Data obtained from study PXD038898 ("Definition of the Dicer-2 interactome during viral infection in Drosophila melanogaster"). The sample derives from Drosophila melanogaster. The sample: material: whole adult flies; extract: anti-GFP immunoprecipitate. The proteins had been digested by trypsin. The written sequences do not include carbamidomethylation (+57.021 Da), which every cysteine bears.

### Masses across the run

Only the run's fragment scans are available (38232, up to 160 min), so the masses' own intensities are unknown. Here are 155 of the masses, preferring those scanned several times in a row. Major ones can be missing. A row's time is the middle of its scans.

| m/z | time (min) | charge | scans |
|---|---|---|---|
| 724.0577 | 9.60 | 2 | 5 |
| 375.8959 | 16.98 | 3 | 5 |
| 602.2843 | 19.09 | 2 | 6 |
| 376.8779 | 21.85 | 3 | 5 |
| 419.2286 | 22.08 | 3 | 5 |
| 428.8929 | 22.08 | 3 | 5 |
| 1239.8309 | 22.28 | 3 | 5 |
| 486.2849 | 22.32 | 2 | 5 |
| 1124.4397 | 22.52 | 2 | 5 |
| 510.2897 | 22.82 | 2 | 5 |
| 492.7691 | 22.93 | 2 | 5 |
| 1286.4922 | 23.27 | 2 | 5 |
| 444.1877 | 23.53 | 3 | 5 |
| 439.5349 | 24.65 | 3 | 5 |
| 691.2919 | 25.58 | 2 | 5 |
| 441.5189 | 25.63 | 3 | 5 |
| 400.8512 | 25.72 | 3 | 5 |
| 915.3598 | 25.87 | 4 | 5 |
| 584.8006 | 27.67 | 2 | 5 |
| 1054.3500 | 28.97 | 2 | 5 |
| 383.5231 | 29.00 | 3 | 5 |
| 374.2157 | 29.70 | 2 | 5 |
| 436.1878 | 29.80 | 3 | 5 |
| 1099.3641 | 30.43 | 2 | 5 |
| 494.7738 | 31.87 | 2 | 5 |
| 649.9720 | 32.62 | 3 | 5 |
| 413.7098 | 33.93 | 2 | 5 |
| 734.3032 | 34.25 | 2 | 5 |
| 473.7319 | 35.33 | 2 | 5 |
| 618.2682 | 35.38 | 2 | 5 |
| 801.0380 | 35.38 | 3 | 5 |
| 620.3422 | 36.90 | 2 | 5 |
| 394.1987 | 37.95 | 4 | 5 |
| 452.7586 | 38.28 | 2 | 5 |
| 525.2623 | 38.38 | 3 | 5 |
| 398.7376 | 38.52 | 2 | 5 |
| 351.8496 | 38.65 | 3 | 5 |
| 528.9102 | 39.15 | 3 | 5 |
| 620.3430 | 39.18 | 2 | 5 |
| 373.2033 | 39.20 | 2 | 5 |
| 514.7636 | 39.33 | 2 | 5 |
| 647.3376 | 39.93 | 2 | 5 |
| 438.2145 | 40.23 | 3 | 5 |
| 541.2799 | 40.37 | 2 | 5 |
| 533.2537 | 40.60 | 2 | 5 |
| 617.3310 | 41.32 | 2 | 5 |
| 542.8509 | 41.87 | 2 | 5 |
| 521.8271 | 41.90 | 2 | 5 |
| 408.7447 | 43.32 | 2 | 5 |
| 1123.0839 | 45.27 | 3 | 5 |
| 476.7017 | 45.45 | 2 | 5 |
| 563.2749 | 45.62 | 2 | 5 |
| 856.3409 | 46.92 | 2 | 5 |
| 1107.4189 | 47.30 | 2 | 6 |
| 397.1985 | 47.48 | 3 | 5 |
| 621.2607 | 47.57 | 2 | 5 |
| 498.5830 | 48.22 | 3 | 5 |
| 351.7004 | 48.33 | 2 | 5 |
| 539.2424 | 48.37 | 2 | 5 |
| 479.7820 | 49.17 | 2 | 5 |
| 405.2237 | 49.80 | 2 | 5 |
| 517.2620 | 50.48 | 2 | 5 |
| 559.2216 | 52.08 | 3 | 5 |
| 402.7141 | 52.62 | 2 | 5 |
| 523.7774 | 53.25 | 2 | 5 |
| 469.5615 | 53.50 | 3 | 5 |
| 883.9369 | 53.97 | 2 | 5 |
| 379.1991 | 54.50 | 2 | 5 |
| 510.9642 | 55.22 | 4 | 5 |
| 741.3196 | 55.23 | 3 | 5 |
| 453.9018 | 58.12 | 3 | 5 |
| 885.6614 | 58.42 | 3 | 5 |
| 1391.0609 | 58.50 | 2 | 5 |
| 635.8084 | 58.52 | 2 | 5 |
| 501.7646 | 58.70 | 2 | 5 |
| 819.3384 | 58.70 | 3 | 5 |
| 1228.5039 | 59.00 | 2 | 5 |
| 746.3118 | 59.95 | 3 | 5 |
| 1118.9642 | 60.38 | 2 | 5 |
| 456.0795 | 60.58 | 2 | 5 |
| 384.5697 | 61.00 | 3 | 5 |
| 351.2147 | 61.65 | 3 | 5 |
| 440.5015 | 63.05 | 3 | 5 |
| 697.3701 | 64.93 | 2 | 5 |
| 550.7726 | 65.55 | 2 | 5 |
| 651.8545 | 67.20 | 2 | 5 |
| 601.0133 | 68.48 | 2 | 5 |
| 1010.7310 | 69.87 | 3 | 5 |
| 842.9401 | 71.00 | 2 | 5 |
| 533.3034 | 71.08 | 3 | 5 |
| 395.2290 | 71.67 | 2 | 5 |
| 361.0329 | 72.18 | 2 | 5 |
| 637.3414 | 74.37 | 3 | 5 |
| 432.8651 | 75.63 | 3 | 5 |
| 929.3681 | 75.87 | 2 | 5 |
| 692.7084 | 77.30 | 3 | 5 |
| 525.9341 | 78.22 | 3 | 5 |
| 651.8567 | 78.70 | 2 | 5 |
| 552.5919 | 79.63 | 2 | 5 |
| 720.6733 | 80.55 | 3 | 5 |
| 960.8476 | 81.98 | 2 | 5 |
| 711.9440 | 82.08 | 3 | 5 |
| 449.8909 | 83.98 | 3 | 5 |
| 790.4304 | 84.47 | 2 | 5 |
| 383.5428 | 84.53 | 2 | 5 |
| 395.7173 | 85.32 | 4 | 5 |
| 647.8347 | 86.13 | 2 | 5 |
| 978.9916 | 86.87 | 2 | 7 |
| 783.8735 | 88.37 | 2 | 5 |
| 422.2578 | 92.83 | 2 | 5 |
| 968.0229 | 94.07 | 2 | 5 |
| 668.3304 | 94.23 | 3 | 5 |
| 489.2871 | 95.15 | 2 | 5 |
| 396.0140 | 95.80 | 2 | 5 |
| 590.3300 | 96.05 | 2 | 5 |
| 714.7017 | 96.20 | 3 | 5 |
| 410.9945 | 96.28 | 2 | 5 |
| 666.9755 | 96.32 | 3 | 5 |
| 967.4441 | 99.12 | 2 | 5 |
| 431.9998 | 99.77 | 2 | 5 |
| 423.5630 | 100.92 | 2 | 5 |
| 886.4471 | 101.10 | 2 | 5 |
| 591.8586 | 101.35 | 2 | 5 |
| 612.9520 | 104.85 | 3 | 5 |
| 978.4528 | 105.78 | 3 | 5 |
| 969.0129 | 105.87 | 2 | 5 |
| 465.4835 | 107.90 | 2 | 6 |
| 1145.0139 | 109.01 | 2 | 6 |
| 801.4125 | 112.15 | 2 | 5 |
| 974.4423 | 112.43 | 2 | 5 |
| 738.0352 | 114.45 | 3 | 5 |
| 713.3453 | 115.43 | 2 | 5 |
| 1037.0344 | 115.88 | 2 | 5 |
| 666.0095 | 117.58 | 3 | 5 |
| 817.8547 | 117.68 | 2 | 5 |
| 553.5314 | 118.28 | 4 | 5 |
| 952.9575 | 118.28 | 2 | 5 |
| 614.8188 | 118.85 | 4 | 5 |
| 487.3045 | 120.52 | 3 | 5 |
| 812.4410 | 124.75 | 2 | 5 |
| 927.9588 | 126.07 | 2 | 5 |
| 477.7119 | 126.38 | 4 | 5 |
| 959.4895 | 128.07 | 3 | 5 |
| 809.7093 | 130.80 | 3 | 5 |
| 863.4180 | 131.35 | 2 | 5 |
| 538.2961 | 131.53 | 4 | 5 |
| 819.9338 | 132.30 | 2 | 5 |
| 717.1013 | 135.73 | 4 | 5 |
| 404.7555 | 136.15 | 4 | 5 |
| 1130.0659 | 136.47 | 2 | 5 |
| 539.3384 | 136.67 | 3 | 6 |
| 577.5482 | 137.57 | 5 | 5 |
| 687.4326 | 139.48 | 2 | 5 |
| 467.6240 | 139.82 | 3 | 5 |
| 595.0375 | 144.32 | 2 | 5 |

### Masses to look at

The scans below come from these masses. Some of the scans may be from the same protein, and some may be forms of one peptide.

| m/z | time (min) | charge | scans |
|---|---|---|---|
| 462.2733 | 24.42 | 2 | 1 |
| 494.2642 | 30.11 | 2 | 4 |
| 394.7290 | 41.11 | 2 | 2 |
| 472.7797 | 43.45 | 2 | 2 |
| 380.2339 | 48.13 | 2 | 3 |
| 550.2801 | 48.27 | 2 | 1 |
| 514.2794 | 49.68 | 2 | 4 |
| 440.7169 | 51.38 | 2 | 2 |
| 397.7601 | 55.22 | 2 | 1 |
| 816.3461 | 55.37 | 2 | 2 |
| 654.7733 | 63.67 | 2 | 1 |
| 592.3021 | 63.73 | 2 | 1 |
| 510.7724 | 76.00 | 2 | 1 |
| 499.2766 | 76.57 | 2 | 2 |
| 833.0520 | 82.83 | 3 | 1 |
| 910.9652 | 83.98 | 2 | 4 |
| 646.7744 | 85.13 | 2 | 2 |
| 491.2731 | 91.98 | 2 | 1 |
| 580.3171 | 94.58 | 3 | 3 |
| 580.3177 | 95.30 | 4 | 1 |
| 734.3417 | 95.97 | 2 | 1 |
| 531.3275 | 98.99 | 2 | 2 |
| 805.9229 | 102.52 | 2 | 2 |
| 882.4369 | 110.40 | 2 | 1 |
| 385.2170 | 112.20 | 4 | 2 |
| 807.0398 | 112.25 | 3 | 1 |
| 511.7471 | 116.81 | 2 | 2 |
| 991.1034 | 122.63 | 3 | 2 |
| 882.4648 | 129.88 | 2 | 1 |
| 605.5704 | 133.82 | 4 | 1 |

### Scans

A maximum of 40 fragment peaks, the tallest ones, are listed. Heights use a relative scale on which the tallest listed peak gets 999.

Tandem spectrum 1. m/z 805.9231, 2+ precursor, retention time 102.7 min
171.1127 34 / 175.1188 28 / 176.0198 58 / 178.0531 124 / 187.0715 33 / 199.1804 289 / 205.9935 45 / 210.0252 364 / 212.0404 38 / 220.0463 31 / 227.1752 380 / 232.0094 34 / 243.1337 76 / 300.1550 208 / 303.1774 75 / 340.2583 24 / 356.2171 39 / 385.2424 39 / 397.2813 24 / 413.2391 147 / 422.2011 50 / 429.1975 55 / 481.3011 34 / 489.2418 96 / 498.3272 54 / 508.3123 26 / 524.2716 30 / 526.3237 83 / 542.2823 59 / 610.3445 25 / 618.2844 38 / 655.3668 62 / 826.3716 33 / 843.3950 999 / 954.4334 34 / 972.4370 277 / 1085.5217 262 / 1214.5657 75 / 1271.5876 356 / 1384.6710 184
Suggested sequence: LLLGELEPQEGEQR (confidence 99%)
Protein: ATP-binding cassette sub-family F member 1 (Dmel\CG1703, Q9VYW4)
Fragment matches: 171.1127 (internal LG), 175.1188 (y1), 187.0715 (internal GE), 199.1804 (a2), 227.1752 (b2), 243.1337 (internal EL), 300.1550 (internal LGE), 303.1774 (y2), 340.2583 (b3), 397.2813 (b4), 413.2391 (internal LLGE), 422.2011 (y7^2), 429.1975 (internal GELE), 489.2418 (y4), 498.3272 (a5), 508.3123 (b5-H2O), 526.3237 (b5), 618.2844 (y5), 826.3716 (y7-NH3), 843.3950 (y7), 954.4334 (y8-H2O), 972.4370 (y8), 1085.5217 (y9), 1214.5657 (y10), 1271.5876 (y11), 1384.6710 (y12)

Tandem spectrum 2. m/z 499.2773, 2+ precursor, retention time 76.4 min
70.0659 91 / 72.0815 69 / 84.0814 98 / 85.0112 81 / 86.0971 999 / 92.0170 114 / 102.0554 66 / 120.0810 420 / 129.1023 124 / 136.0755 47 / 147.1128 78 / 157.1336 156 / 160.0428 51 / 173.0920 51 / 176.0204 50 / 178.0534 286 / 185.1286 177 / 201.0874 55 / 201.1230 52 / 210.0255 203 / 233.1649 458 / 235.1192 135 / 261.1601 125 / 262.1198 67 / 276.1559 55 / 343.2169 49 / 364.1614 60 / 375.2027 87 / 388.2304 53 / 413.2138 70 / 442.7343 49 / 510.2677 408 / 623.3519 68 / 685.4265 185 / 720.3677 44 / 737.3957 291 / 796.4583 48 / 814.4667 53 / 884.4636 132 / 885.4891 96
Suggested sequence: LFNLPHEK (confidence 99%)
Protein: ATP-binding cassette sub-family F member 1 (Dmel\CG1703, Q9VYW4)
Fragment matches: 70.0659 (immonium P), 84.0814 (immonium K-NH3), 86.0971 (immonium L/I), 102.0554 (immonium E), 120.0810 (immonium F), 129.1023 (y1-H2O), 147.1128 (y1), 233.1649 (a2), 235.1192 (internal PH), 261.1601 (b2), 262.1198 (internal FN), 276.1559 (y2), 364.1614 (internal PHE), 375.2027 (b3), 413.2138 (y3), 442.7343 (y7^2), 510.2677 (y4), 623.3519 (y5), 720.3677 (y6-NH3), 737.3957 (y6), 884.4636 (y7)

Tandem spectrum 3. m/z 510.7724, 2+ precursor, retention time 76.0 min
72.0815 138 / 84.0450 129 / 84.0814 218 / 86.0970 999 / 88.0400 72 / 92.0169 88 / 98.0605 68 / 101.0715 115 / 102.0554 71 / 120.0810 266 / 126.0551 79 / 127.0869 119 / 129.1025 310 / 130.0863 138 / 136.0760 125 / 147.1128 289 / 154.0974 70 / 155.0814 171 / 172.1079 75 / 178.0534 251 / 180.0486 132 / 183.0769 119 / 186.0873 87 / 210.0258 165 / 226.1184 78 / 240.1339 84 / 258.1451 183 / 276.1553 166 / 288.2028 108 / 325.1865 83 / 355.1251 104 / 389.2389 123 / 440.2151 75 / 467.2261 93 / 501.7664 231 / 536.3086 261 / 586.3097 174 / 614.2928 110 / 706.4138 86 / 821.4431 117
Suggested sequence: QADGIFLEK (confidence 99%)
Protein: CG12909 protein (Dmel\CG12909, Q7K0D3)
Fragment matches: 84.0450 (immonium E-H2O), 84.0814 (immonium K-NH3), 86.0970 (immonium L/I), 88.0400 (immonium D), 101.0715 (a1), 102.0554 (immonium E), 120.0810 (immonium F), 129.1025 (y1-H2O), 130.0863 (y1-NH3), 147.1128 (y1), 172.1079 (a2), 183.0769 (b2-NH3), 258.1451 (y2-H2O), 276.1553 (y2), 355.1251 (b4-NH3), 389.2389 (y3), 467.2261 (b5-H2O), 501.7664 (prec-H2O^2), 536.3086 (y4), 614.2928 (b6-H2O), 706.4138 (y6), 821.4431 (y7)

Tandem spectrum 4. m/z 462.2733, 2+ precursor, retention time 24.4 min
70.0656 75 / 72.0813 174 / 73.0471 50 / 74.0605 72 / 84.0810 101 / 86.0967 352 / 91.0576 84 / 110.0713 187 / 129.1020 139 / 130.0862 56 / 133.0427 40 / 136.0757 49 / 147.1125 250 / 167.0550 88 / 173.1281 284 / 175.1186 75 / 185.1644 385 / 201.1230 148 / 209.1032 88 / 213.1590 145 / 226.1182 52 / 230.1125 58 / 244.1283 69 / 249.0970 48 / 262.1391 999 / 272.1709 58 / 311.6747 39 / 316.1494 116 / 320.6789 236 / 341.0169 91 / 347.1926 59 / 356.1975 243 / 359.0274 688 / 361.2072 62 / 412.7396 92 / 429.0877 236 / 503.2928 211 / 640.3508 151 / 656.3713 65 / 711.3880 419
Suggested sequence: VIAHSQIR (confidence 99%)
Protein: Large ribosomal subunit protein uL3 (RpL3, O16797)
Fragment matches: 72.0813 (immonium V), 86.0967 (immonium L/I), 110.0713 (immonium H), 175.1186 (y1), 185.1644 (a2), 209.1032 (internal AH), 213.1590 (b2), 311.6747 (y5-H2O^2), 320.6789 (y5^2), 347.1926 (y6-H2O^2), 356.1975 (y6^2), 412.7396 (y7^2), 503.2928 (y4), 640.3508 (y5), 711.3880 (y6)

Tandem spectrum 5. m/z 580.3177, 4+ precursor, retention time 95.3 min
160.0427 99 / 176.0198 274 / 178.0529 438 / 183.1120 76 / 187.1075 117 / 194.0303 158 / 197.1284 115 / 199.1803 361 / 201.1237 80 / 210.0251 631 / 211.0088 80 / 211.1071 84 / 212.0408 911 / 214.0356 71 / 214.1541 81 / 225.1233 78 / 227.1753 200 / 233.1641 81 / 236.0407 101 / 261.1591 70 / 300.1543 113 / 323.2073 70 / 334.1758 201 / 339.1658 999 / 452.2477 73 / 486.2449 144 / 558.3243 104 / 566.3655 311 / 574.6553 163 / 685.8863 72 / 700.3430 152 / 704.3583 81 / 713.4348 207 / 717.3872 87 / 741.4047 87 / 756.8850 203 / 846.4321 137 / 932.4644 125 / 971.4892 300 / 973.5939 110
Suggested sequence: STFLKLLLGELEPQEGEQRK picked at isotope +3 (confidence 60%)
Protein: ATP-binding cassette sub-family F member 1 (Dmel\CG1703, Q9VYW4), if the peptide is right
Fragment matches: 486.2449 (y8^2), 700.3430 (y12^2), 756.8850 (y13^2), 971.4892 (y8)

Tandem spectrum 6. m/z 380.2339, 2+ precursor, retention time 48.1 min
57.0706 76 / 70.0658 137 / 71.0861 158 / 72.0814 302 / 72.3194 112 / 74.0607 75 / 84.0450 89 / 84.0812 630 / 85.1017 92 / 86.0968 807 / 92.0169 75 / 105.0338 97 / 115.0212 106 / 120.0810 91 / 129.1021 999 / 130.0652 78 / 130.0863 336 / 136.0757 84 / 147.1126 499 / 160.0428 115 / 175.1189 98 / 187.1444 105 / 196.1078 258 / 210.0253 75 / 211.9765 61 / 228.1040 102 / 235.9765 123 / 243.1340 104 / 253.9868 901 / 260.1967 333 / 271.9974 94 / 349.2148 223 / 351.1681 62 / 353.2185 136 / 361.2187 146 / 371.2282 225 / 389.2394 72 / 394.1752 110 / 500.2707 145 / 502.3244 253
Suggested sequence: TVGEILK (confidence 55%) or LSVAELK (confidence 25%)
More than one peptide fits the precursor and some of the fragments.
Protein: Dicarboxylate carrier 3, isoform A (Dic3, A1Z787), if the peptide is right
Fragment matches (first sequence): 72.0814 (immonium V), 74.0607 (a1), 84.0450 (immonium E-H2O), 84.0812 (immonium K-NH3), 86.0968 (immonium L/I), 129.1021 (y1-H2O), 130.0863 (y1-NH3), 147.1126 (y1), 260.1967 (y2), 371.2282 (prec-H2O^2), 500.2707 (b5), 502.3244 (y4)

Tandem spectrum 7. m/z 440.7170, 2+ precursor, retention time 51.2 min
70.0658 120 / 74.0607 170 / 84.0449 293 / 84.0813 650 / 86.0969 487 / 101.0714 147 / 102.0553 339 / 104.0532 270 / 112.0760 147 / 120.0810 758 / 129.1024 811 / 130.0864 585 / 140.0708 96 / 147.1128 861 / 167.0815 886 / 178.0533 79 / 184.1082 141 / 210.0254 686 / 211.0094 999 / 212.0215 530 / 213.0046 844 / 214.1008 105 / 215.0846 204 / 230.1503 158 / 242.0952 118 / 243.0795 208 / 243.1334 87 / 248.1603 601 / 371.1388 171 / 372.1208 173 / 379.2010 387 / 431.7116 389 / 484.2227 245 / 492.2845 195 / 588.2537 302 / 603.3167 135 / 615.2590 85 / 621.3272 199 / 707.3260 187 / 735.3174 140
Suggested sequence: QMELMTK (confidence 99%)
Protein: ATP-binding cassette sub-family F member 1 (Dmel\CG1703, Q9VYW4)
Fragment matches: 74.0607 (immonium T), 84.0449 (immonium E-H2O), 84.0813 (immonium K-NH3), 86.0969 (immonium L/I), 101.0714 (a1), 102.0553 (immonium E), 104.0532 (immonium M), 129.1024 (y1-H2O), 130.0864 (y1-NH3), 147.1128 (y1), 230.1503 (y2-H2O), 242.0952 (b2-H2O), 243.0795 (b2-NH3), 248.1603 (y2), 371.1388 (b3-H2O), 372.1208 (b3-NH3), 379.2010 (y3), 431.7116 (prec-H2O^2), 484.2227 (b4-H2O), 492.2845 (y4), 603.3167 (y5-H2O), 615.2590 (b5-H2O), 621.3272 (y5)

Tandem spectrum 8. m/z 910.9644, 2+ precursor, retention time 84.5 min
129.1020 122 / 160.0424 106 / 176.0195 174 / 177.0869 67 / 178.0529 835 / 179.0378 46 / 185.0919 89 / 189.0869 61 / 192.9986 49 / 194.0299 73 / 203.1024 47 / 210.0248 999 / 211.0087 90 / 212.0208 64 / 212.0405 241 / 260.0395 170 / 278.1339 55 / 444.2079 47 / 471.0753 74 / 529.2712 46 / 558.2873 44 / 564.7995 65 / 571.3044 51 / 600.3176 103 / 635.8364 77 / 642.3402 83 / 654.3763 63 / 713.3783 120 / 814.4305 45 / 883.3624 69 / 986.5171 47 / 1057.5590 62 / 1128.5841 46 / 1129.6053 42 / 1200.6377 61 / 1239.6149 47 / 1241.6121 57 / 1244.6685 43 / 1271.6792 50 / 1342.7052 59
Suggested sequence: LKEEAAATTAAAAAATTTSA (confidence 99%)
Protein: Large ribosomal subunit protein uL3 (RpL3, O16797)
Fragment matches: 177.0869 (y2), 278.1339 (y3), 529.2712 (b11^2), 564.7995 (b12^2), 571.3044 (b5), 600.3176 (b13^2), 635.8364 (b14^2), 642.3402 (b6), 713.3783 (b7), 814.4305 (b8), 986.5171 (b10), 1057.5590 (b11), 1128.5841 (b12)

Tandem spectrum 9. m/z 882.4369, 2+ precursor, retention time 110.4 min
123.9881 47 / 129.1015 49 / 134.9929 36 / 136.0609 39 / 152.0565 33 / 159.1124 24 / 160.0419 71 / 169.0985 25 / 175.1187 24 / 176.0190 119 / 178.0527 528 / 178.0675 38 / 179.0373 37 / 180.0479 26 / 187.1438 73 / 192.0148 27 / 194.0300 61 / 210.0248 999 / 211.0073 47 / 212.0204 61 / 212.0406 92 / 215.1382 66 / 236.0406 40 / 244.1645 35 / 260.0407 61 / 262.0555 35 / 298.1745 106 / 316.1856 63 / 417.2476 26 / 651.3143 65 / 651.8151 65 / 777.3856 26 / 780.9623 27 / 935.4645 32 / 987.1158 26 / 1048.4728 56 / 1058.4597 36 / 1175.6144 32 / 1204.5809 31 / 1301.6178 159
Suggested sequence: TLTFPGVSDEGSSLEPK (confidence 90%)
Protein: Limpet, isoform J (Lmpt, M9MRX0)
Fragment matches: 129.1015 (y1-H2O), 187.1438 (a2), 215.1382 (b2), 244.1645 (y2), 298.1745 (b3-H2O), 316.1856 (b3), 651.3143 (y13^2), 651.8151 (y13^2 M+1), 1048.4728 (y10), 1301.6178 (y13)

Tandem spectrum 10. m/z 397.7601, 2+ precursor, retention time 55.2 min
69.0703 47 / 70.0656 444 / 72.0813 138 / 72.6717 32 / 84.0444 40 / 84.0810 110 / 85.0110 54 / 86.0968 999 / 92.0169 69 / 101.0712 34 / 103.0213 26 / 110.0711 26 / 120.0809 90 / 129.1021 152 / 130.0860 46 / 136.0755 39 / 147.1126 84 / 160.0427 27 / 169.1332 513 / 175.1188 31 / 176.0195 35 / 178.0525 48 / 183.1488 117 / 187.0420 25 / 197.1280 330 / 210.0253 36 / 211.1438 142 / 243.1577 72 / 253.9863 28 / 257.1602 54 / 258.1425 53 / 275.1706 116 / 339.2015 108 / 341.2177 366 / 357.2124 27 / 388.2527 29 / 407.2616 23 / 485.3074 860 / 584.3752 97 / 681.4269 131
Suggested sequence: IPVPIQK (confidence 99%)
Protein: Pre-mRNA-splicing factor 38 (CG1622, Q8MR43)
Fragment matches: 70.0656 (immonium P), 72.0813 (immonium V), 84.0444 (immonium Q-NH3), 84.0810 (immonium K-NH3), 86.0968 (immonium L/I), 101.0712 (immonium Q), 129.1021 (y1-H2O), 130.0860 (y1-NH3), 147.1126 (y1), 169.1332 (internal PV-CO), 183.1488 (a2), 197.1280 (internal PV), 211.1438 (b2), 243.1577 (y4^2), 257.1602 (y2-H2O), 258.1425 (y2-NH3), 275.1706 (y2), 339.2015 (internal PIQ), 341.2177 (y6^2), 388.2527 (y3), 407.2616 (b4), 485.3074 (y4), 584.3752 (y5), 681.4269 (y6)

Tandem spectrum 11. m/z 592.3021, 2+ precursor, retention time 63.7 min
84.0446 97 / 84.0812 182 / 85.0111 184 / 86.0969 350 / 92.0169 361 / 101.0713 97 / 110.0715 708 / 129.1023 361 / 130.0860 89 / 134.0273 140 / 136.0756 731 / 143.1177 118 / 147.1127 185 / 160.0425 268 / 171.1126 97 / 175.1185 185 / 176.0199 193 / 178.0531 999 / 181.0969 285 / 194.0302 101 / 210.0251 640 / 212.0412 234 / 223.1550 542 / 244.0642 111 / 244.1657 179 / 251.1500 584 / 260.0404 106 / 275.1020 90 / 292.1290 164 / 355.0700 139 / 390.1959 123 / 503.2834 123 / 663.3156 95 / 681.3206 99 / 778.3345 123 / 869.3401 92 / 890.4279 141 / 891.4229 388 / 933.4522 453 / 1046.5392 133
Suggested sequence: HLSVEDLNEK (confidence 99%)
Protein: CG12909 protein (Dmel\CG12909, Q7K0D3)
Fragment matches: 84.0446 (immonium E-H2O), 84.0812 (immonium K-NH3), 86.0969 (immonium L/I), 110.0715 (immonium H), 129.1023 (y1-H2O), 130.0860 (y1-NH3), 147.1127 (y1), 223.1550 (a2), 251.1500 (b2), 390.1959 (y3), 503.2834 (y4), 663.3156 (b6-H2O), 681.3206 (b6), 891.4229 (b8-NH3), 933.4522 (y8), 1046.5392 (y9)

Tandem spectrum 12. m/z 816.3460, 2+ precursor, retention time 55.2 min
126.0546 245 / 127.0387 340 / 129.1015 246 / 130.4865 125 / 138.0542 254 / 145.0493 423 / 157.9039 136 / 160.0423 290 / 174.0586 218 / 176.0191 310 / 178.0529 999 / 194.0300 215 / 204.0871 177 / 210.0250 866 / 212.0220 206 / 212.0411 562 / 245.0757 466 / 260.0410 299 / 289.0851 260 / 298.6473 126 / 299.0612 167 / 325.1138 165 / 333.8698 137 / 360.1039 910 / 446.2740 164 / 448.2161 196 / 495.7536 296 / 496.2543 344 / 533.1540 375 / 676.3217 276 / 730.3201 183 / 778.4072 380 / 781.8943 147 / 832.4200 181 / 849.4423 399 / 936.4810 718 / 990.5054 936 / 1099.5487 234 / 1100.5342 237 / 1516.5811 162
Suggested sequence: [+42.0106]-MDEDYSASSSAGGGKK (confidence 90%)
Protein: Pre-mRNA-splicing factor 38 (CG1622, Q8MR43)
Fragment matches: 129.1015 (y1-H2O), 174.0586 (b1), 289.0851 (b2), 360.1039 (internal DED), 446.2740 (y5), 533.1540 (b4), 778.4072 (y9), 832.4200 (y10-NH3), 849.4423 (y10), 936.4810 (y11), 1099.5487 (y12)

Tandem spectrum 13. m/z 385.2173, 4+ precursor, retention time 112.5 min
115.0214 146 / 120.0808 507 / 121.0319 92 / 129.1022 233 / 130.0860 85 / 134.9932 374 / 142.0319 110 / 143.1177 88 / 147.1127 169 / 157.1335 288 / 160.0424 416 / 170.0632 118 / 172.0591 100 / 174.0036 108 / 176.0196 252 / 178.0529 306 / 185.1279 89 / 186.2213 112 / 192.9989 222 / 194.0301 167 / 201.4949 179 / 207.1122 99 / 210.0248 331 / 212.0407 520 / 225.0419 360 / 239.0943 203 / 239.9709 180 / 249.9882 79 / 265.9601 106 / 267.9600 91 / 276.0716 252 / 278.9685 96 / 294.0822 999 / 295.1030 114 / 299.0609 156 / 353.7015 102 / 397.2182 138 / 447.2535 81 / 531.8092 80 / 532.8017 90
Suggested sequence: ALGSFGLVSHAHTIK (confidence 90%)
Protein: ATP-binding cassette sub-family F member 1 (Dmel\CG1703, Q9VYW4)
Fragment matches: 120.0808 (immonium F), 129.1022 (y1-H2O), 130.0860 (y1-NH3), 147.1127 (y1), 157.1335 (a2), 185.1279 (b2), 353.7015 (y6^2), 397.2182 (y7^2), 531.8092 (y10^2)

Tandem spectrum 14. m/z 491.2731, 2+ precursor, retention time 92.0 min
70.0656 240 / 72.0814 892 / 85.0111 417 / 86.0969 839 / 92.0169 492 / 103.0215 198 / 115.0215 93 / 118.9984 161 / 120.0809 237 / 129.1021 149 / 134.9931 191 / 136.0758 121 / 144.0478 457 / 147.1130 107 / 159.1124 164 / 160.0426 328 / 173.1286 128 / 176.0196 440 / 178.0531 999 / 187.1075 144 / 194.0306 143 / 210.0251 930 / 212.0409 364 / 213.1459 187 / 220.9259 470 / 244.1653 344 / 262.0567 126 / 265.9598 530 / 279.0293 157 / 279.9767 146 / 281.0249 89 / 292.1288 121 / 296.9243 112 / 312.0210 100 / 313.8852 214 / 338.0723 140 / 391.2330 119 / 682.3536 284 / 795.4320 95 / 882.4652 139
Suggested sequence: VSIGYAFPK (confidence 99%)
Protein: Uncharacterized protein, isoform A (Dmel\CG13048, Q9VV17)
Fragment matches: 70.0656 (immonium P), 72.0814 (immonium V), 86.0969 (immonium L/I), 120.0809 (immonium F), 129.1021 (y1-H2O), 136.0758 (immonium Y), 147.1130 (y1), 159.1124 (a2), 187.1075 (b2), 244.1653 (y2), 292.1288 (internal GYA), 391.2330 (y3), 682.3536 (y6), 795.4320 (y7), 882.4652 (y8)

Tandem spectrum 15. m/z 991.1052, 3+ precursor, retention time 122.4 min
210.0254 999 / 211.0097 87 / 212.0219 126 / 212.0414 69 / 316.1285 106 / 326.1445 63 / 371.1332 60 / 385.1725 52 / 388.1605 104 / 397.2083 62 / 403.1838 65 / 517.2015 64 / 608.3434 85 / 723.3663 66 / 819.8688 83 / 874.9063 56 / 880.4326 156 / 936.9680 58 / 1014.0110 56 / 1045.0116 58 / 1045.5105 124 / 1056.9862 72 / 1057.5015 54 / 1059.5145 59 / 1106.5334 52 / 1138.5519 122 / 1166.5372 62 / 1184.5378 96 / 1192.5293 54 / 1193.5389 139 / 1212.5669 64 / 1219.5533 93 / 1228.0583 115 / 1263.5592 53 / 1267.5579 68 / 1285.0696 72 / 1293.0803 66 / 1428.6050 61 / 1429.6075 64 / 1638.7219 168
Suggested sequence: none found

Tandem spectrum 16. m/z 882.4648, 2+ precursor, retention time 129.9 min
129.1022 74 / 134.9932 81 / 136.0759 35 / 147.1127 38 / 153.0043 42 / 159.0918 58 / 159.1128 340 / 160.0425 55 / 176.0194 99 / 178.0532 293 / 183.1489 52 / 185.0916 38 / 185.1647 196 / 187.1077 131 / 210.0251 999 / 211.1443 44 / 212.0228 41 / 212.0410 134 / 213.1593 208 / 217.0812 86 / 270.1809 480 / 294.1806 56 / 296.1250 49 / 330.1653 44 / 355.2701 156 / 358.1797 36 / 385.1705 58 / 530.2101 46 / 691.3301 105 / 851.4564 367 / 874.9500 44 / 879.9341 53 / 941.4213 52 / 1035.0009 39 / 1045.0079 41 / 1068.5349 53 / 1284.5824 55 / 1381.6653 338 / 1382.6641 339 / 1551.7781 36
Suggested sequence: VIGLPSESEPSNIFFK (confidence 90%)
Protein: CG34034 (CG34034, F1DKP8)
Fragment matches: 129.1022 (y1-H2O), 147.1127 (y1), 185.1647 (a2), 213.1593 (b2), 270.1809 (b3), 294.1806 (y2), 530.2101 (internal PSESE), 691.3301 (y12^2), 1068.5349 (y9), 1381.6653 (y12), 1382.6641 (y12 M+1), 1551.7781 (y14)

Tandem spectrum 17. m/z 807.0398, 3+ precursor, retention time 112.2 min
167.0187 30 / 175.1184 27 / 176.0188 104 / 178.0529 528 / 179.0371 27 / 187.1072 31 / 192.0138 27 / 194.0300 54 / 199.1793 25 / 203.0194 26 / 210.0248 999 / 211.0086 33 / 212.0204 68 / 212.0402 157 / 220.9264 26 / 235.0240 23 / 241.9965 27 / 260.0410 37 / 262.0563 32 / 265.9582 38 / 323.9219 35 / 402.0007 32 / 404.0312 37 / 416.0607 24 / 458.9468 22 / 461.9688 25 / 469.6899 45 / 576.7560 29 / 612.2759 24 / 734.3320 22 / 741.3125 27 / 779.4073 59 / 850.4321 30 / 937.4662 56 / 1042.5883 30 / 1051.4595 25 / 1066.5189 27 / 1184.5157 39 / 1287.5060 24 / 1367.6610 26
Suggested sequence: FDQHSGEHLTAEESAAEYLQR picked at isotope +1 (confidence 90%)
Protein: ATP-binding cassette sub-family F member 1 (Dmel\CG1703, Q9VYW4)
Fragment matches: 175.1184 (y1), 469.6899 (b8^2), 576.7560 (b10^2), 612.2759 (b11^2), 741.3125 (b13^2), 779.4073 (y6), 850.4321 (y7), 937.4662 (y8), 1051.4595 (b9), 1066.5189 (y9), 1367.6610 (y12)

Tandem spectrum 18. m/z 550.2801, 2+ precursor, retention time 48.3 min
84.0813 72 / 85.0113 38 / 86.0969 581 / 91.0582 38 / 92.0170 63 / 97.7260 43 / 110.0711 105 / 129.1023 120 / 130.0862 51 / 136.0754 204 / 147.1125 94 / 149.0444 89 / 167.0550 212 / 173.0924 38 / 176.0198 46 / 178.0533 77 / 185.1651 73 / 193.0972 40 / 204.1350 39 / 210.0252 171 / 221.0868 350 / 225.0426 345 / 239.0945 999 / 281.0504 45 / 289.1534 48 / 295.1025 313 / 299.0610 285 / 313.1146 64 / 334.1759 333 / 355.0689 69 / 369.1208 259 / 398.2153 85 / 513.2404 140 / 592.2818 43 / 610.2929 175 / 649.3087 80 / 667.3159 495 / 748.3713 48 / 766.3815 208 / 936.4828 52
Suggested sequence: YGLVGPN[+0.9840]GHGK (confidence 99%)
Protein: ATP-binding cassette sub-family F member 1 (Dmel\CG1703, Q9VYW4)
Fragment matches: 84.0813 (immonium K-NH3), 86.0969 (immonium L/I), 110.0711 (immonium H), 129.1023 (y1-H2O), 130.0862 (y1-NH3), 136.0754 (immonium Y), 147.1125 (y1), 193.0972 (a2), 204.1350 (y2), 334.1759 (b3), 398.2153 (y4), 513.2404 (y5), 610.2929 (y6), 667.3159 (y7), 766.3815 (y8), 936.4828 (y10)

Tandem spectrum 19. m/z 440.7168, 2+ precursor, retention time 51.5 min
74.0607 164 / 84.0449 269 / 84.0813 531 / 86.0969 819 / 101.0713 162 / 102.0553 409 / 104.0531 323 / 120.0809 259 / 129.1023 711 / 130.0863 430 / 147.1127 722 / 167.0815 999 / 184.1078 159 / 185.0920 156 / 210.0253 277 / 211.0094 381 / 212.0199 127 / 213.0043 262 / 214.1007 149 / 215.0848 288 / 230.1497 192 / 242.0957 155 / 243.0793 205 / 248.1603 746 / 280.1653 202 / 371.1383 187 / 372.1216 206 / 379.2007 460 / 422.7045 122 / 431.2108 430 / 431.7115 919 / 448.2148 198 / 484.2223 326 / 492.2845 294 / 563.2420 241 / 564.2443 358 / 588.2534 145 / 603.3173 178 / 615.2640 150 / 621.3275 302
The same precursor as scan 7 and at about the same time. Recurring here: scan 7's y1, y2, y3, y4 and y5.
Suggested sequence: QMELMTK (confidence 99%)
Protein: ATP-binding cassette sub-family F member 1 (Dmel\CG1703, Q9VYW4)
Fragment matches: 74.0607 (immonium T), 84.0449 (immonium E-H2O), 84.0813 (immonium K-NH3), 86.0969 (immonium L/I), 101.0713 (a1), 102.0553 (immonium E), 104.0531 (immonium M), 129.1023 (y1-H2O), 130.0863 (y1-NH3), 147.1127 (y1), 230.1497 (y2-H2O), 242.0957 (b2-H2O), 243.0793 (b2-NH3), 248.1603 (y2), 371.1383 (b3-H2O), 372.1216 (b3-NH3), 379.2007 (y3), 431.7115 (prec-H2O^2), 484.2223 (b4-H2O), 492.2845 (y4), 603.3173 (y5-H2O), 615.2640 (b5-H2O), 621.3275 (y5)

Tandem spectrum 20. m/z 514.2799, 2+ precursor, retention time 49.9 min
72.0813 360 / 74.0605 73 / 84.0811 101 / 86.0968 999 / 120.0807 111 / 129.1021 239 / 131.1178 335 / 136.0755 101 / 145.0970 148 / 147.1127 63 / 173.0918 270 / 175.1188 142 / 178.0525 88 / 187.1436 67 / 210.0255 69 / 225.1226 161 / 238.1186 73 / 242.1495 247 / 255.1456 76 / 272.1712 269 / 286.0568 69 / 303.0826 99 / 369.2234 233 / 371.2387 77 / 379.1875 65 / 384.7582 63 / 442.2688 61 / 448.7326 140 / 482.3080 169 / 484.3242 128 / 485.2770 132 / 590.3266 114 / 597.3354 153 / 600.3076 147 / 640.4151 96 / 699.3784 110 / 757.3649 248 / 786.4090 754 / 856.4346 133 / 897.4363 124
Suggested sequence: LQSVDNVPR (confidence 99%)
Protein: CG12909 protein (Dmel\CG12909, Q7K0D3)
Fragment matches: 72.0813 (immonium V), 86.0968 (immonium L/I), 175.1188 (y1), 225.1226 (b2-NH3), 242.1495 (b2), 255.1456 (y2-NH3), 272.1712 (y2), 371.2387 (y3), 448.7326 (y8-H2O^2), 485.2770 (y4), 600.3076 (y5), 699.3784 (y6), 786.4090 (y7), 897.4363 (y8-NH3)
Probably co-isolated: TAVCDIPPR, charge 2, m/z 514.76; its peaks: 173.0918 (b2), 369.2234 (y3), 482.3080 (y4), 597.3354 (y5), 757.3649 (y6), 856.4346 (y7)

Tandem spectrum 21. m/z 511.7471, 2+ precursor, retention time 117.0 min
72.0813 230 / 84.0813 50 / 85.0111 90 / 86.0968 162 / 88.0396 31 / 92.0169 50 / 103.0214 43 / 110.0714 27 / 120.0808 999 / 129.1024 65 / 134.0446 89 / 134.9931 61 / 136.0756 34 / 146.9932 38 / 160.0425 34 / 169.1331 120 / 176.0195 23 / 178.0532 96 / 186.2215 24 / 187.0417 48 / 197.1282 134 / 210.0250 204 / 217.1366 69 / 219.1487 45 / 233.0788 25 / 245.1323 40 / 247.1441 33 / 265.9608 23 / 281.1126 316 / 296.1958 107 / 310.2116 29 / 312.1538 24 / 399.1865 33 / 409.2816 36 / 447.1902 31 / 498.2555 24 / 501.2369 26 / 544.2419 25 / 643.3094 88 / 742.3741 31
Suggested sequence: LMSDPVVFD (confidence 99%)
Protein: Myosin light chain alkali (Mlc1, P06742)
Fragment matches: 72.0813 (immonium V), 86.0968 (immonium L/I), 88.0396 (immonium D), 120.0808 (immonium F), 134.0446 (y1), 169.1331 (internal PV-CO), 197.1282 (internal PV), 217.1366 (a2), 219.1487 (internal VF-CO), 245.1323 (b2), 247.1441 (internal VF), 281.1126 (y2), 296.1958 (internal PVV), 312.1538 (internal DPV), 399.1865 (internal SDPV), 447.1902 (b4), 544.2419 (b5), 643.3094 (b6), 742.3741 (b7)

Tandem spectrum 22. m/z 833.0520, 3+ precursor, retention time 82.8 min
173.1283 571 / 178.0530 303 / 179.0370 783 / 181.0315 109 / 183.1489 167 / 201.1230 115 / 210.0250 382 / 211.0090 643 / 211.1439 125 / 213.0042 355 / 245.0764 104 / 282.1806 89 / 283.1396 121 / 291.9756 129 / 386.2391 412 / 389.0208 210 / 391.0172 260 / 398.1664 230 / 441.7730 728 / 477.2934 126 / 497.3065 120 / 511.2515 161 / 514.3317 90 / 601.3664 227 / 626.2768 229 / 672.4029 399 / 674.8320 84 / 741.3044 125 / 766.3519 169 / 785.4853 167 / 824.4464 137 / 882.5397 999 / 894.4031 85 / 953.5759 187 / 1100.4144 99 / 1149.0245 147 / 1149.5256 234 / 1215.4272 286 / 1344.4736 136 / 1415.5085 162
Suggested sequence: SLPANDLDDEDDDEAPLASKPAAK (confidence 90%)
Protein: ATP-binding cassette sub-family F member 1 (Dmel\CG1703, Q9VYW4)
Fragment matches: 173.1283 (a2), 183.1489 (internal LP-CO), 201.1230 (b2), 211.1439 (internal LP), 245.0764 (internal DE), 282.1806 (internal LPA), 283.1396 (internal PAN), 386.2391 (y4), 398.1664 (internal PAND), 441.7730 (y9^2), 477.2934 (y10^2), 497.3065 (y5-NH3), 511.2515 (internal PANDL), 514.3317 (y5), 601.3664 (y6), 626.2768 (internal PANDLD), 672.4029 (y7), 766.3519 (y22^3), 785.4853 (y8), 882.5397 (y9), 953.5759 (y10), 1149.0245 (y22^2), 1149.5256 (y22^2 M+1)

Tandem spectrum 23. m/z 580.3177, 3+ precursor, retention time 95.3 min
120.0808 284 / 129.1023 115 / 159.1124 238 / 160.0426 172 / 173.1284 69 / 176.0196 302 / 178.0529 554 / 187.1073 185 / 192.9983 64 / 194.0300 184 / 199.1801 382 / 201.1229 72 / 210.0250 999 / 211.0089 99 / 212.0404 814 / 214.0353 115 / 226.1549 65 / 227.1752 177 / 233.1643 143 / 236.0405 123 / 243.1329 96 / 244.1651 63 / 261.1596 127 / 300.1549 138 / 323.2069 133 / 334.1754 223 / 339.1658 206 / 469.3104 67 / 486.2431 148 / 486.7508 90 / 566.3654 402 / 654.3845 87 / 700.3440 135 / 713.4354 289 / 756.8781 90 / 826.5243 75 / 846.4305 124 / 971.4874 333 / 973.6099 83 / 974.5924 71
Relative to scan 1, the neutral mass is about 128.10 Da heavier. The peaks in common include scan 1's b2. Moved by the same mass, divided by the ion's charge: that scan's y7 to 971.4874 (y8 here), y7^2 to 486.2431 (y8^2 here).
Suggested sequence: LLLGELEPQEGEQRK (confidence 60%)
Protein: ATP-binding cassette sub-family F member 1 (Dmel\CG1703, Q9VYW4), if the peptide is right
Fragment matches: 129.1023 (y1-H2O), 199.1801 (a2), 227.1752 (b2), 486.2431 (y8^2), 700.3440 (y12^2), 756.8781 (y13^2), 971.4874 (y8)

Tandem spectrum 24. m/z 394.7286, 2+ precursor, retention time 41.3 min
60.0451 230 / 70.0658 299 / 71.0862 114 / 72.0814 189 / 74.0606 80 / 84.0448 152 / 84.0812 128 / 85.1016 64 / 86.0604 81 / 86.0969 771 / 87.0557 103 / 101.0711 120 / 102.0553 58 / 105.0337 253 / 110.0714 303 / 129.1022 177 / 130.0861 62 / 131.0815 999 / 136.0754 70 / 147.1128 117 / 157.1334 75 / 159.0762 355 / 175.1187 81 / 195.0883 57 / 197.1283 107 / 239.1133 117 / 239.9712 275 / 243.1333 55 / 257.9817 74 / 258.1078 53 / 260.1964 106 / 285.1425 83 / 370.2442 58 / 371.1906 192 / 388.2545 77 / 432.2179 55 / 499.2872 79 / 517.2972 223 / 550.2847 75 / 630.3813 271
Suggested sequence: SALEQIK (confidence 99%)
Protein: Large ribosomal subunit protein uL3 (RpL3, O16797)
Fragment matches: 60.0451 (a1), 84.0448 (immonium E-H2O), 84.0812 (immonium K-NH3), 86.0969 (immonium L/I), 101.0711 (immonium Q), 102.0553 (immonium E), 129.1022 (y1-H2O), 130.0861 (y1-NH3), 131.0815 (a2), 147.1128 (y1), 159.0762 (b2), 243.1333 (internal LE), 258.1078 (internal EQ), 260.1964 (y2), 370.2442 (y3-H2O), 371.1906 (internal LEQ), 388.2545 (y3), 499.2872 (y4-H2O), 517.2972 (y4), 630.3813 (y5)

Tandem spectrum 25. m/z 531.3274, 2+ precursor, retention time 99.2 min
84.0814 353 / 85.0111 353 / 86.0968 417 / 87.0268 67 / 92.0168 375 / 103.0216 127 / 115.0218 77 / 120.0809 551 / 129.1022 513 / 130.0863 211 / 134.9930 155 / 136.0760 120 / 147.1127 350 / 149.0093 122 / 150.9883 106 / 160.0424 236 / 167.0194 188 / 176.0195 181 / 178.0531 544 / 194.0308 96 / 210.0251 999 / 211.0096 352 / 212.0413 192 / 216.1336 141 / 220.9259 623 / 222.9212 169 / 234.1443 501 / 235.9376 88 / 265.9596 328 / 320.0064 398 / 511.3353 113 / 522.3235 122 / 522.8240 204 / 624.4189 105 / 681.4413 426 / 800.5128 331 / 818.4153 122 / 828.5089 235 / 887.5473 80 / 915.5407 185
Suggested sequence: RILAGLGFSK (confidence 99%)
Protein: ATP-binding cassette sub-family F member 1 (Dmel\CG1703, Q9VYW4)
Fragment matches: 84.0814 (immonium K-NH3), 86.0968 (immonium L/I), 120.0809 (immonium F), 129.1022 (y1-H2O), 130.0863 (y1-NH3), 147.1127 (y1), 216.1336 (y2-H2O), 234.1443 (y2), 511.3353 (b5), 522.3235 (prec-H2O^2), 624.4189 (b6), 681.4413 (b7), 800.5128 (a8), 828.5089 (b8), 887.5473 (a9), 915.5407 (b9)

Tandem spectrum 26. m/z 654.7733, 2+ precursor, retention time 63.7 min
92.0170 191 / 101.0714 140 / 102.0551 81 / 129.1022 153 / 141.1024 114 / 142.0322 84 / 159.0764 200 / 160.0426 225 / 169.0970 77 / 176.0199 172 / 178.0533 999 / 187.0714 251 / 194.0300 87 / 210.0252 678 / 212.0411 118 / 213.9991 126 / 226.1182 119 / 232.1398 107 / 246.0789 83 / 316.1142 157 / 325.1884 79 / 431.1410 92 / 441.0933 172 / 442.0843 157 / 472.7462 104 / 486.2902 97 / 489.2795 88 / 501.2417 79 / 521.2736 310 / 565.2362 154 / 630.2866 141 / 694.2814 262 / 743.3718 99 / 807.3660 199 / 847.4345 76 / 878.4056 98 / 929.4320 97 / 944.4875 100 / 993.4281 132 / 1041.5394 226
Suggested sequence: DAEDALEAM[+15.9949]DGR (confidence 99%)
Protein: LD32469p (SC35, Q9V3T8)
Fragment matches: 102.0551 (immonium E), 159.0764 (a2), 187.0714 (b2), 232.1398 (y2), 316.1142 (b3), 431.1410 (b4), 501.2417 (y5-CH4SO), 565.2362 (y5), 630.2866 (y6-CH4SO), 694.2814 (y6), 743.3718 (y7-CH4SO), 807.3660 (y7), 878.4056 (y8), 929.4320 (y9-CH4SO), 993.4281 (y9)

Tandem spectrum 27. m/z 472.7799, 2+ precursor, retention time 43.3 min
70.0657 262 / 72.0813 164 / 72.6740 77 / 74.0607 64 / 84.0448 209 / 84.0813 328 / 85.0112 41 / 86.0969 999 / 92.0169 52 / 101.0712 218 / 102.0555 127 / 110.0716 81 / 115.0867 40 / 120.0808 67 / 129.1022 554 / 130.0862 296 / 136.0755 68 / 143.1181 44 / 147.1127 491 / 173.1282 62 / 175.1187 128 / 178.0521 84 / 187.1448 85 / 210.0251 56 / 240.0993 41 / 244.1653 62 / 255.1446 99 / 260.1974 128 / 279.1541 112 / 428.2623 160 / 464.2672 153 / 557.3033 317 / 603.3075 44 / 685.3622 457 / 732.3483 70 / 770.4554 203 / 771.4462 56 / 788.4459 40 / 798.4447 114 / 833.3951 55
Suggested sequence: RSALEQIK (confidence 99%)
Protein: Large ribosomal subunit protein uL3 (RpL3, O16797)
Fragment matches: 84.0448 (immonium E-H2O), 84.0813 (immonium K-NH3), 86.0969 (immonium L/I), 101.0712 (immonium Q), 102.0555 (immonium E), 129.1022 (y1-H2O), 130.0862 (y1-NH3), 147.1127 (y1), 260.1974 (y2), 279.1541 (b5^2), 428.2623 (b4), 464.2672 (prec-NH3^2), 557.3033 (b5), 685.3622 (b6), 770.4554 (a7), 788.4459 (y7), 798.4447 (b7)

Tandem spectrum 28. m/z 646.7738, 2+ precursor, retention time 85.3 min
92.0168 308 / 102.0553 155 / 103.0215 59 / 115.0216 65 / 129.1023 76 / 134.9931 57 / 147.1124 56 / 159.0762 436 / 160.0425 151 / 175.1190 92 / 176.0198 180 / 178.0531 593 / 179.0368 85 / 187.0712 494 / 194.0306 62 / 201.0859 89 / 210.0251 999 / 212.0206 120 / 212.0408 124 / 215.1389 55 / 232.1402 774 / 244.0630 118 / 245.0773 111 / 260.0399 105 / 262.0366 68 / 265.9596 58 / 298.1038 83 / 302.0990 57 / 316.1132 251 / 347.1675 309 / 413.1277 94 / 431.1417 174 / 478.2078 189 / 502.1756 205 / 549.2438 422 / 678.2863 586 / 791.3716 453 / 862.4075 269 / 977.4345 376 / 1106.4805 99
Against scan 26, the neutral mass is about 16.00 Da lighter. Shared peaks include scan 26's b2, b3, b4 and y2. Shifted by that mass: that scan's y5 to 549.2438, y6 to 678.2863, y7 to 791.3716, y8 to 862.4075, y9 to 977.4345.
Suggested sequence: DAEDALEAMDGR (confidence 99%)
Protein: LD32469p (SC35, Q9V3T8)
Fragment matches: 102.0553 (immonium E), 159.0762 (a2), 175.1190 (y1), 187.0712 (b2), 201.0859 (internal AE), 232.1402 (y2), 245.0773 (internal ED), 298.1038 (b3-H2O), 316.1132 (b3), 347.1675 (y3), 413.1277 (b4-H2O), 431.1417 (b4), 478.2078 (y4), 502.1756 (b5), 549.2438 (y5), 678.2863 (y6), 791.3716 (y7), 862.4075 (y8), 977.4345 (y9), 1106.4805 (y10)

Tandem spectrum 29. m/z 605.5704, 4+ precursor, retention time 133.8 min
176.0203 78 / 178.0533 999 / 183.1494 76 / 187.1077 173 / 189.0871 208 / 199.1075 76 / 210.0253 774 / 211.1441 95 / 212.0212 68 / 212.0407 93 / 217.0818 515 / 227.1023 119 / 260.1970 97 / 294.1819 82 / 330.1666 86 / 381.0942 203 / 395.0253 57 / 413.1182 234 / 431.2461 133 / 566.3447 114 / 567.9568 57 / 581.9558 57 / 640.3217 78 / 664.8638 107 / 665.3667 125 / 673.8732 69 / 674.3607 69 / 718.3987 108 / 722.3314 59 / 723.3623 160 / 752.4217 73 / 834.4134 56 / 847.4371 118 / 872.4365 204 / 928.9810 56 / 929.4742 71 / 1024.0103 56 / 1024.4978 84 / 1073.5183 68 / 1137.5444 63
Suggested sequence: RPIAQWHTLKDPEETDEILK (confidence 90%)
Protein: Synaptotagmin 1 (Syt1, P21521)
Fragment matches: 260.1970 (y2), 566.3447 (b5), 567.9568 (b14^3), 664.8638 (b11-H2O^2), 665.3667 (b11-NH3^2), 673.8732 (b11^2), 718.3987 (y6), 752.4217 (b6), 834.4134 (y14^2), 847.4371 (y7), 872.4365 (b7-NH3), 1024.0103 (b17^2), 1073.5183 (y9)

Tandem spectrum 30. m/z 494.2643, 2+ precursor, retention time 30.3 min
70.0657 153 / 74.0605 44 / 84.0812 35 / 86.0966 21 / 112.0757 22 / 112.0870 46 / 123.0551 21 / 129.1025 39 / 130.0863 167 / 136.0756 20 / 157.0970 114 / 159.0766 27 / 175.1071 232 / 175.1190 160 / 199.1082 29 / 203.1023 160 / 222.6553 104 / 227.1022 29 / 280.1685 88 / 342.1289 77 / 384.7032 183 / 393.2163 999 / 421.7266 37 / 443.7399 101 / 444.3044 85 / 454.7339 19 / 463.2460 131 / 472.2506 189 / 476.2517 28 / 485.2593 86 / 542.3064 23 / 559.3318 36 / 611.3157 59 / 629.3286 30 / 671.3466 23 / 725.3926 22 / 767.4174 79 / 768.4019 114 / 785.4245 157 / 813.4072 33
Suggested sequence: TTPEDLRR (confidence 99%)
Protein: LD32469p (SC35, Q9V3T8)
Fragment matches: 70.0657 (immonium P), 74.0605 (a1), 86.0966 (immonium L/I), 112.0870 (immonium R-NH3), 175.1071 (a2), 175.1190 (y1), 199.1082 (internal TP), 203.1023 (b2), 227.1022 (internal PE), 280.1685 (y4^2), 342.1289 (internal PED), 384.7032 (y6-NH3^2), 393.2163 (y6^2), 443.7399 (y7^2), 444.3044 (y3), 485.2593 (prec-H2O^2), 542.3064 (y4-NH3), 559.3318 (y4), 611.3157 (internal PEDLR), 671.3466 (y5-NH3), 767.4174 (y6-H2O), 768.4019 (y6-NH3), 785.4245 (y6), 813.4072 (b7)

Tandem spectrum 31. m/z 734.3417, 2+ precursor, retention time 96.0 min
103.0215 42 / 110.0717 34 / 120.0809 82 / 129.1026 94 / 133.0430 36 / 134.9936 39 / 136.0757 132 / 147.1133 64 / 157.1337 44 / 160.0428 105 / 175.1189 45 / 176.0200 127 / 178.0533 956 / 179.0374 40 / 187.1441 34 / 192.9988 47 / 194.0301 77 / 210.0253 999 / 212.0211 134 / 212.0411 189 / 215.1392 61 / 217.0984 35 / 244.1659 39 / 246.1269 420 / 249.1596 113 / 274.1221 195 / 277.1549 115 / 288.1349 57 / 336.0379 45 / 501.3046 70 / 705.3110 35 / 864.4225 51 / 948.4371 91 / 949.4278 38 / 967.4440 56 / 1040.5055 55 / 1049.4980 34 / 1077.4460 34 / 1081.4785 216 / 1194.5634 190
Suggested sequence: CILGCMGTGTELR (confidence 90%)
Protein: Synaptotagmin 1 (Syt1, P21521)
Fragment matches: 133.0430 (a1), 175.1189 (y1), 246.1269 (a2), 274.1221 (b2), 864.4225 (y8), 1081.4785 (y10), 1194.5634 (y11)

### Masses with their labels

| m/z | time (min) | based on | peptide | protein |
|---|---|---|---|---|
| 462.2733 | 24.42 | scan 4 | VIAHSQIR | RpL3 |
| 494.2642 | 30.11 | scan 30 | TTPEDLRR | SC35 |
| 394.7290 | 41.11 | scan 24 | SALEQIK | RpL3 |
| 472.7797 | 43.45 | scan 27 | RSALEQIK | RpL3 |
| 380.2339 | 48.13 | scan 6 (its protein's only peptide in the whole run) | TVGEILK (uncertain) | Dic3, if the peptide is right (rests on one peptide) |
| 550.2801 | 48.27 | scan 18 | YGLVGPN[+0.9840]GHGK | ATP-binding cassette sub-family F member 1 (Q9VYW4) |
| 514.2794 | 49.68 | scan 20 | LQSVDNVPR | CG12909 protein (Q7K0D3) |
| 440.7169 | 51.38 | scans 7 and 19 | QMELMTK | ATP-binding cassette sub-family F member 1 (Q9VYW4) |
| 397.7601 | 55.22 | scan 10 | IPVPIQK | Pre-mRNA-splicing factor 38 (Q8MR43) |
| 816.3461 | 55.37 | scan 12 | [+42.0106]-MDEDYSASSSAGGGKK | Pre-mRNA-splicing factor 38 (Q8MR43) |
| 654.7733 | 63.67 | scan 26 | DAEDALEAM[+15.9949]DGR | SC35 |
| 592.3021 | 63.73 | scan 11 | HLSVEDLNEK | CG12909 protein (Q7K0D3) |
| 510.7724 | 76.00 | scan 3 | QADGIFLEK | CG12909 protein (Q7K0D3) |
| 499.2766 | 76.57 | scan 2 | LFNLPHEK | ATP-binding cassette sub-family F member 1 (Q9VYW4) |
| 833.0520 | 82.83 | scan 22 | SLPANDLDDEDDDEAPLASKPAAK | ATP-binding cassette sub-family F member 1 (Q9VYW4) |
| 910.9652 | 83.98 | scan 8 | LKEEAAATTAAAAAATTTSA | RpL3 |
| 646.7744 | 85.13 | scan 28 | DAEDALEAMDGR | SC35 |
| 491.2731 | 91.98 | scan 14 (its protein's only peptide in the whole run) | VSIGYAFPK | Uncharacterized protein, isoform A (Q9VV17) (rests on one peptide) |
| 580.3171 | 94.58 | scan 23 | LLLGELEPQEGEQRK (uncertain) | ATP-binding cassette sub-family F member 1 (Q9VYW4), if the peptide is right |
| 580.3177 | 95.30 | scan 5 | STFLKLLLGELEPQEGEQRK picked at isotope +3 (uncertain) | ATP-binding cassette sub-family F member 1 (Q9VYW4), if the peptide is right |
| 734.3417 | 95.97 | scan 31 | CILGCMGTGTELR | Syt1 |
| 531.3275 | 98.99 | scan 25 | RILAGLGFSK | ATP-binding cassette sub-family F member 1 (Q9VYW4) |
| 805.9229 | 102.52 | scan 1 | LLLGELEPQEGEQR | ATP-binding cassette sub-family F member 1 (Q9VYW4) |
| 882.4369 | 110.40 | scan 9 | TLTFPGVSDEGSSLEPK | Lmpt |
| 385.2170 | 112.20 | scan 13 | ALGSFGLVSHAHTIK | ATP-binding cassette sub-family F member 1 (Q9VYW4) |
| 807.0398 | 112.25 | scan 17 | FDQHSGEHLTAEESAAEYLQR picked at isotope +1 | ATP-binding cassette sub-family F member 1 (Q9VYW4) |
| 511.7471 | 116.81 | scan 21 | LMSDPVVFD | Mlc1 |
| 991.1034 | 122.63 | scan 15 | not assigned | - |
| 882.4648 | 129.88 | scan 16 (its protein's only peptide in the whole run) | VIGLPSESEPSNIFFK | CG34034 (F1DKP8) (rests on one peptide) |
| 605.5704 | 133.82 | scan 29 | RPIAQWHTLKDPEETDEILK | Syt1 |

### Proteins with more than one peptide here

- Scans 1, 2, 7, 13, 17, 18, 19, 22 and 25: 8 peptides of ATP-binding cassette sub-family F member 1 (Dmel\CG1703, Q9VYW4). These scans cover residues 102-125, 312-318, 380-390, 481-490, 719-732, 742-770 and 774-788 of its 901 residues. Scans 5 and 23 may belong here too.
- Scans 3, 11 and 20: 3 peptides of CG12909 protein (Dmel\CG12909, Q7K0D3). These scans cover residues 109-117, 222-230 and 242-251 of its 281 residues.
- Scans 4, 8, 24 and 27: 4 peptides of Large ribosomal subunit protein uL3 (RpL3, O16797). These scans cover residues 162-169, 357-364 and 397-416 of its 416 residues.
- Scans 10 and 12: 2 peptides of Pre-mRNA-splicing factor 38 (CG1622, Q8MR43). These scans cover residues 1-16 and 198-204 of its 418 residues.
- Scans 26, 28 and 30: 2 peptides of LD32469p (SC35, Q9V3T8). These scans cover residues 34-41 and 76-87 of its 195 residues.
- Scans 29 and 31: 2 peptides of Synaptotagmin 1 (Syt1, P21521). These scans cover residues 429-441 and 452-471 of its 474 residues.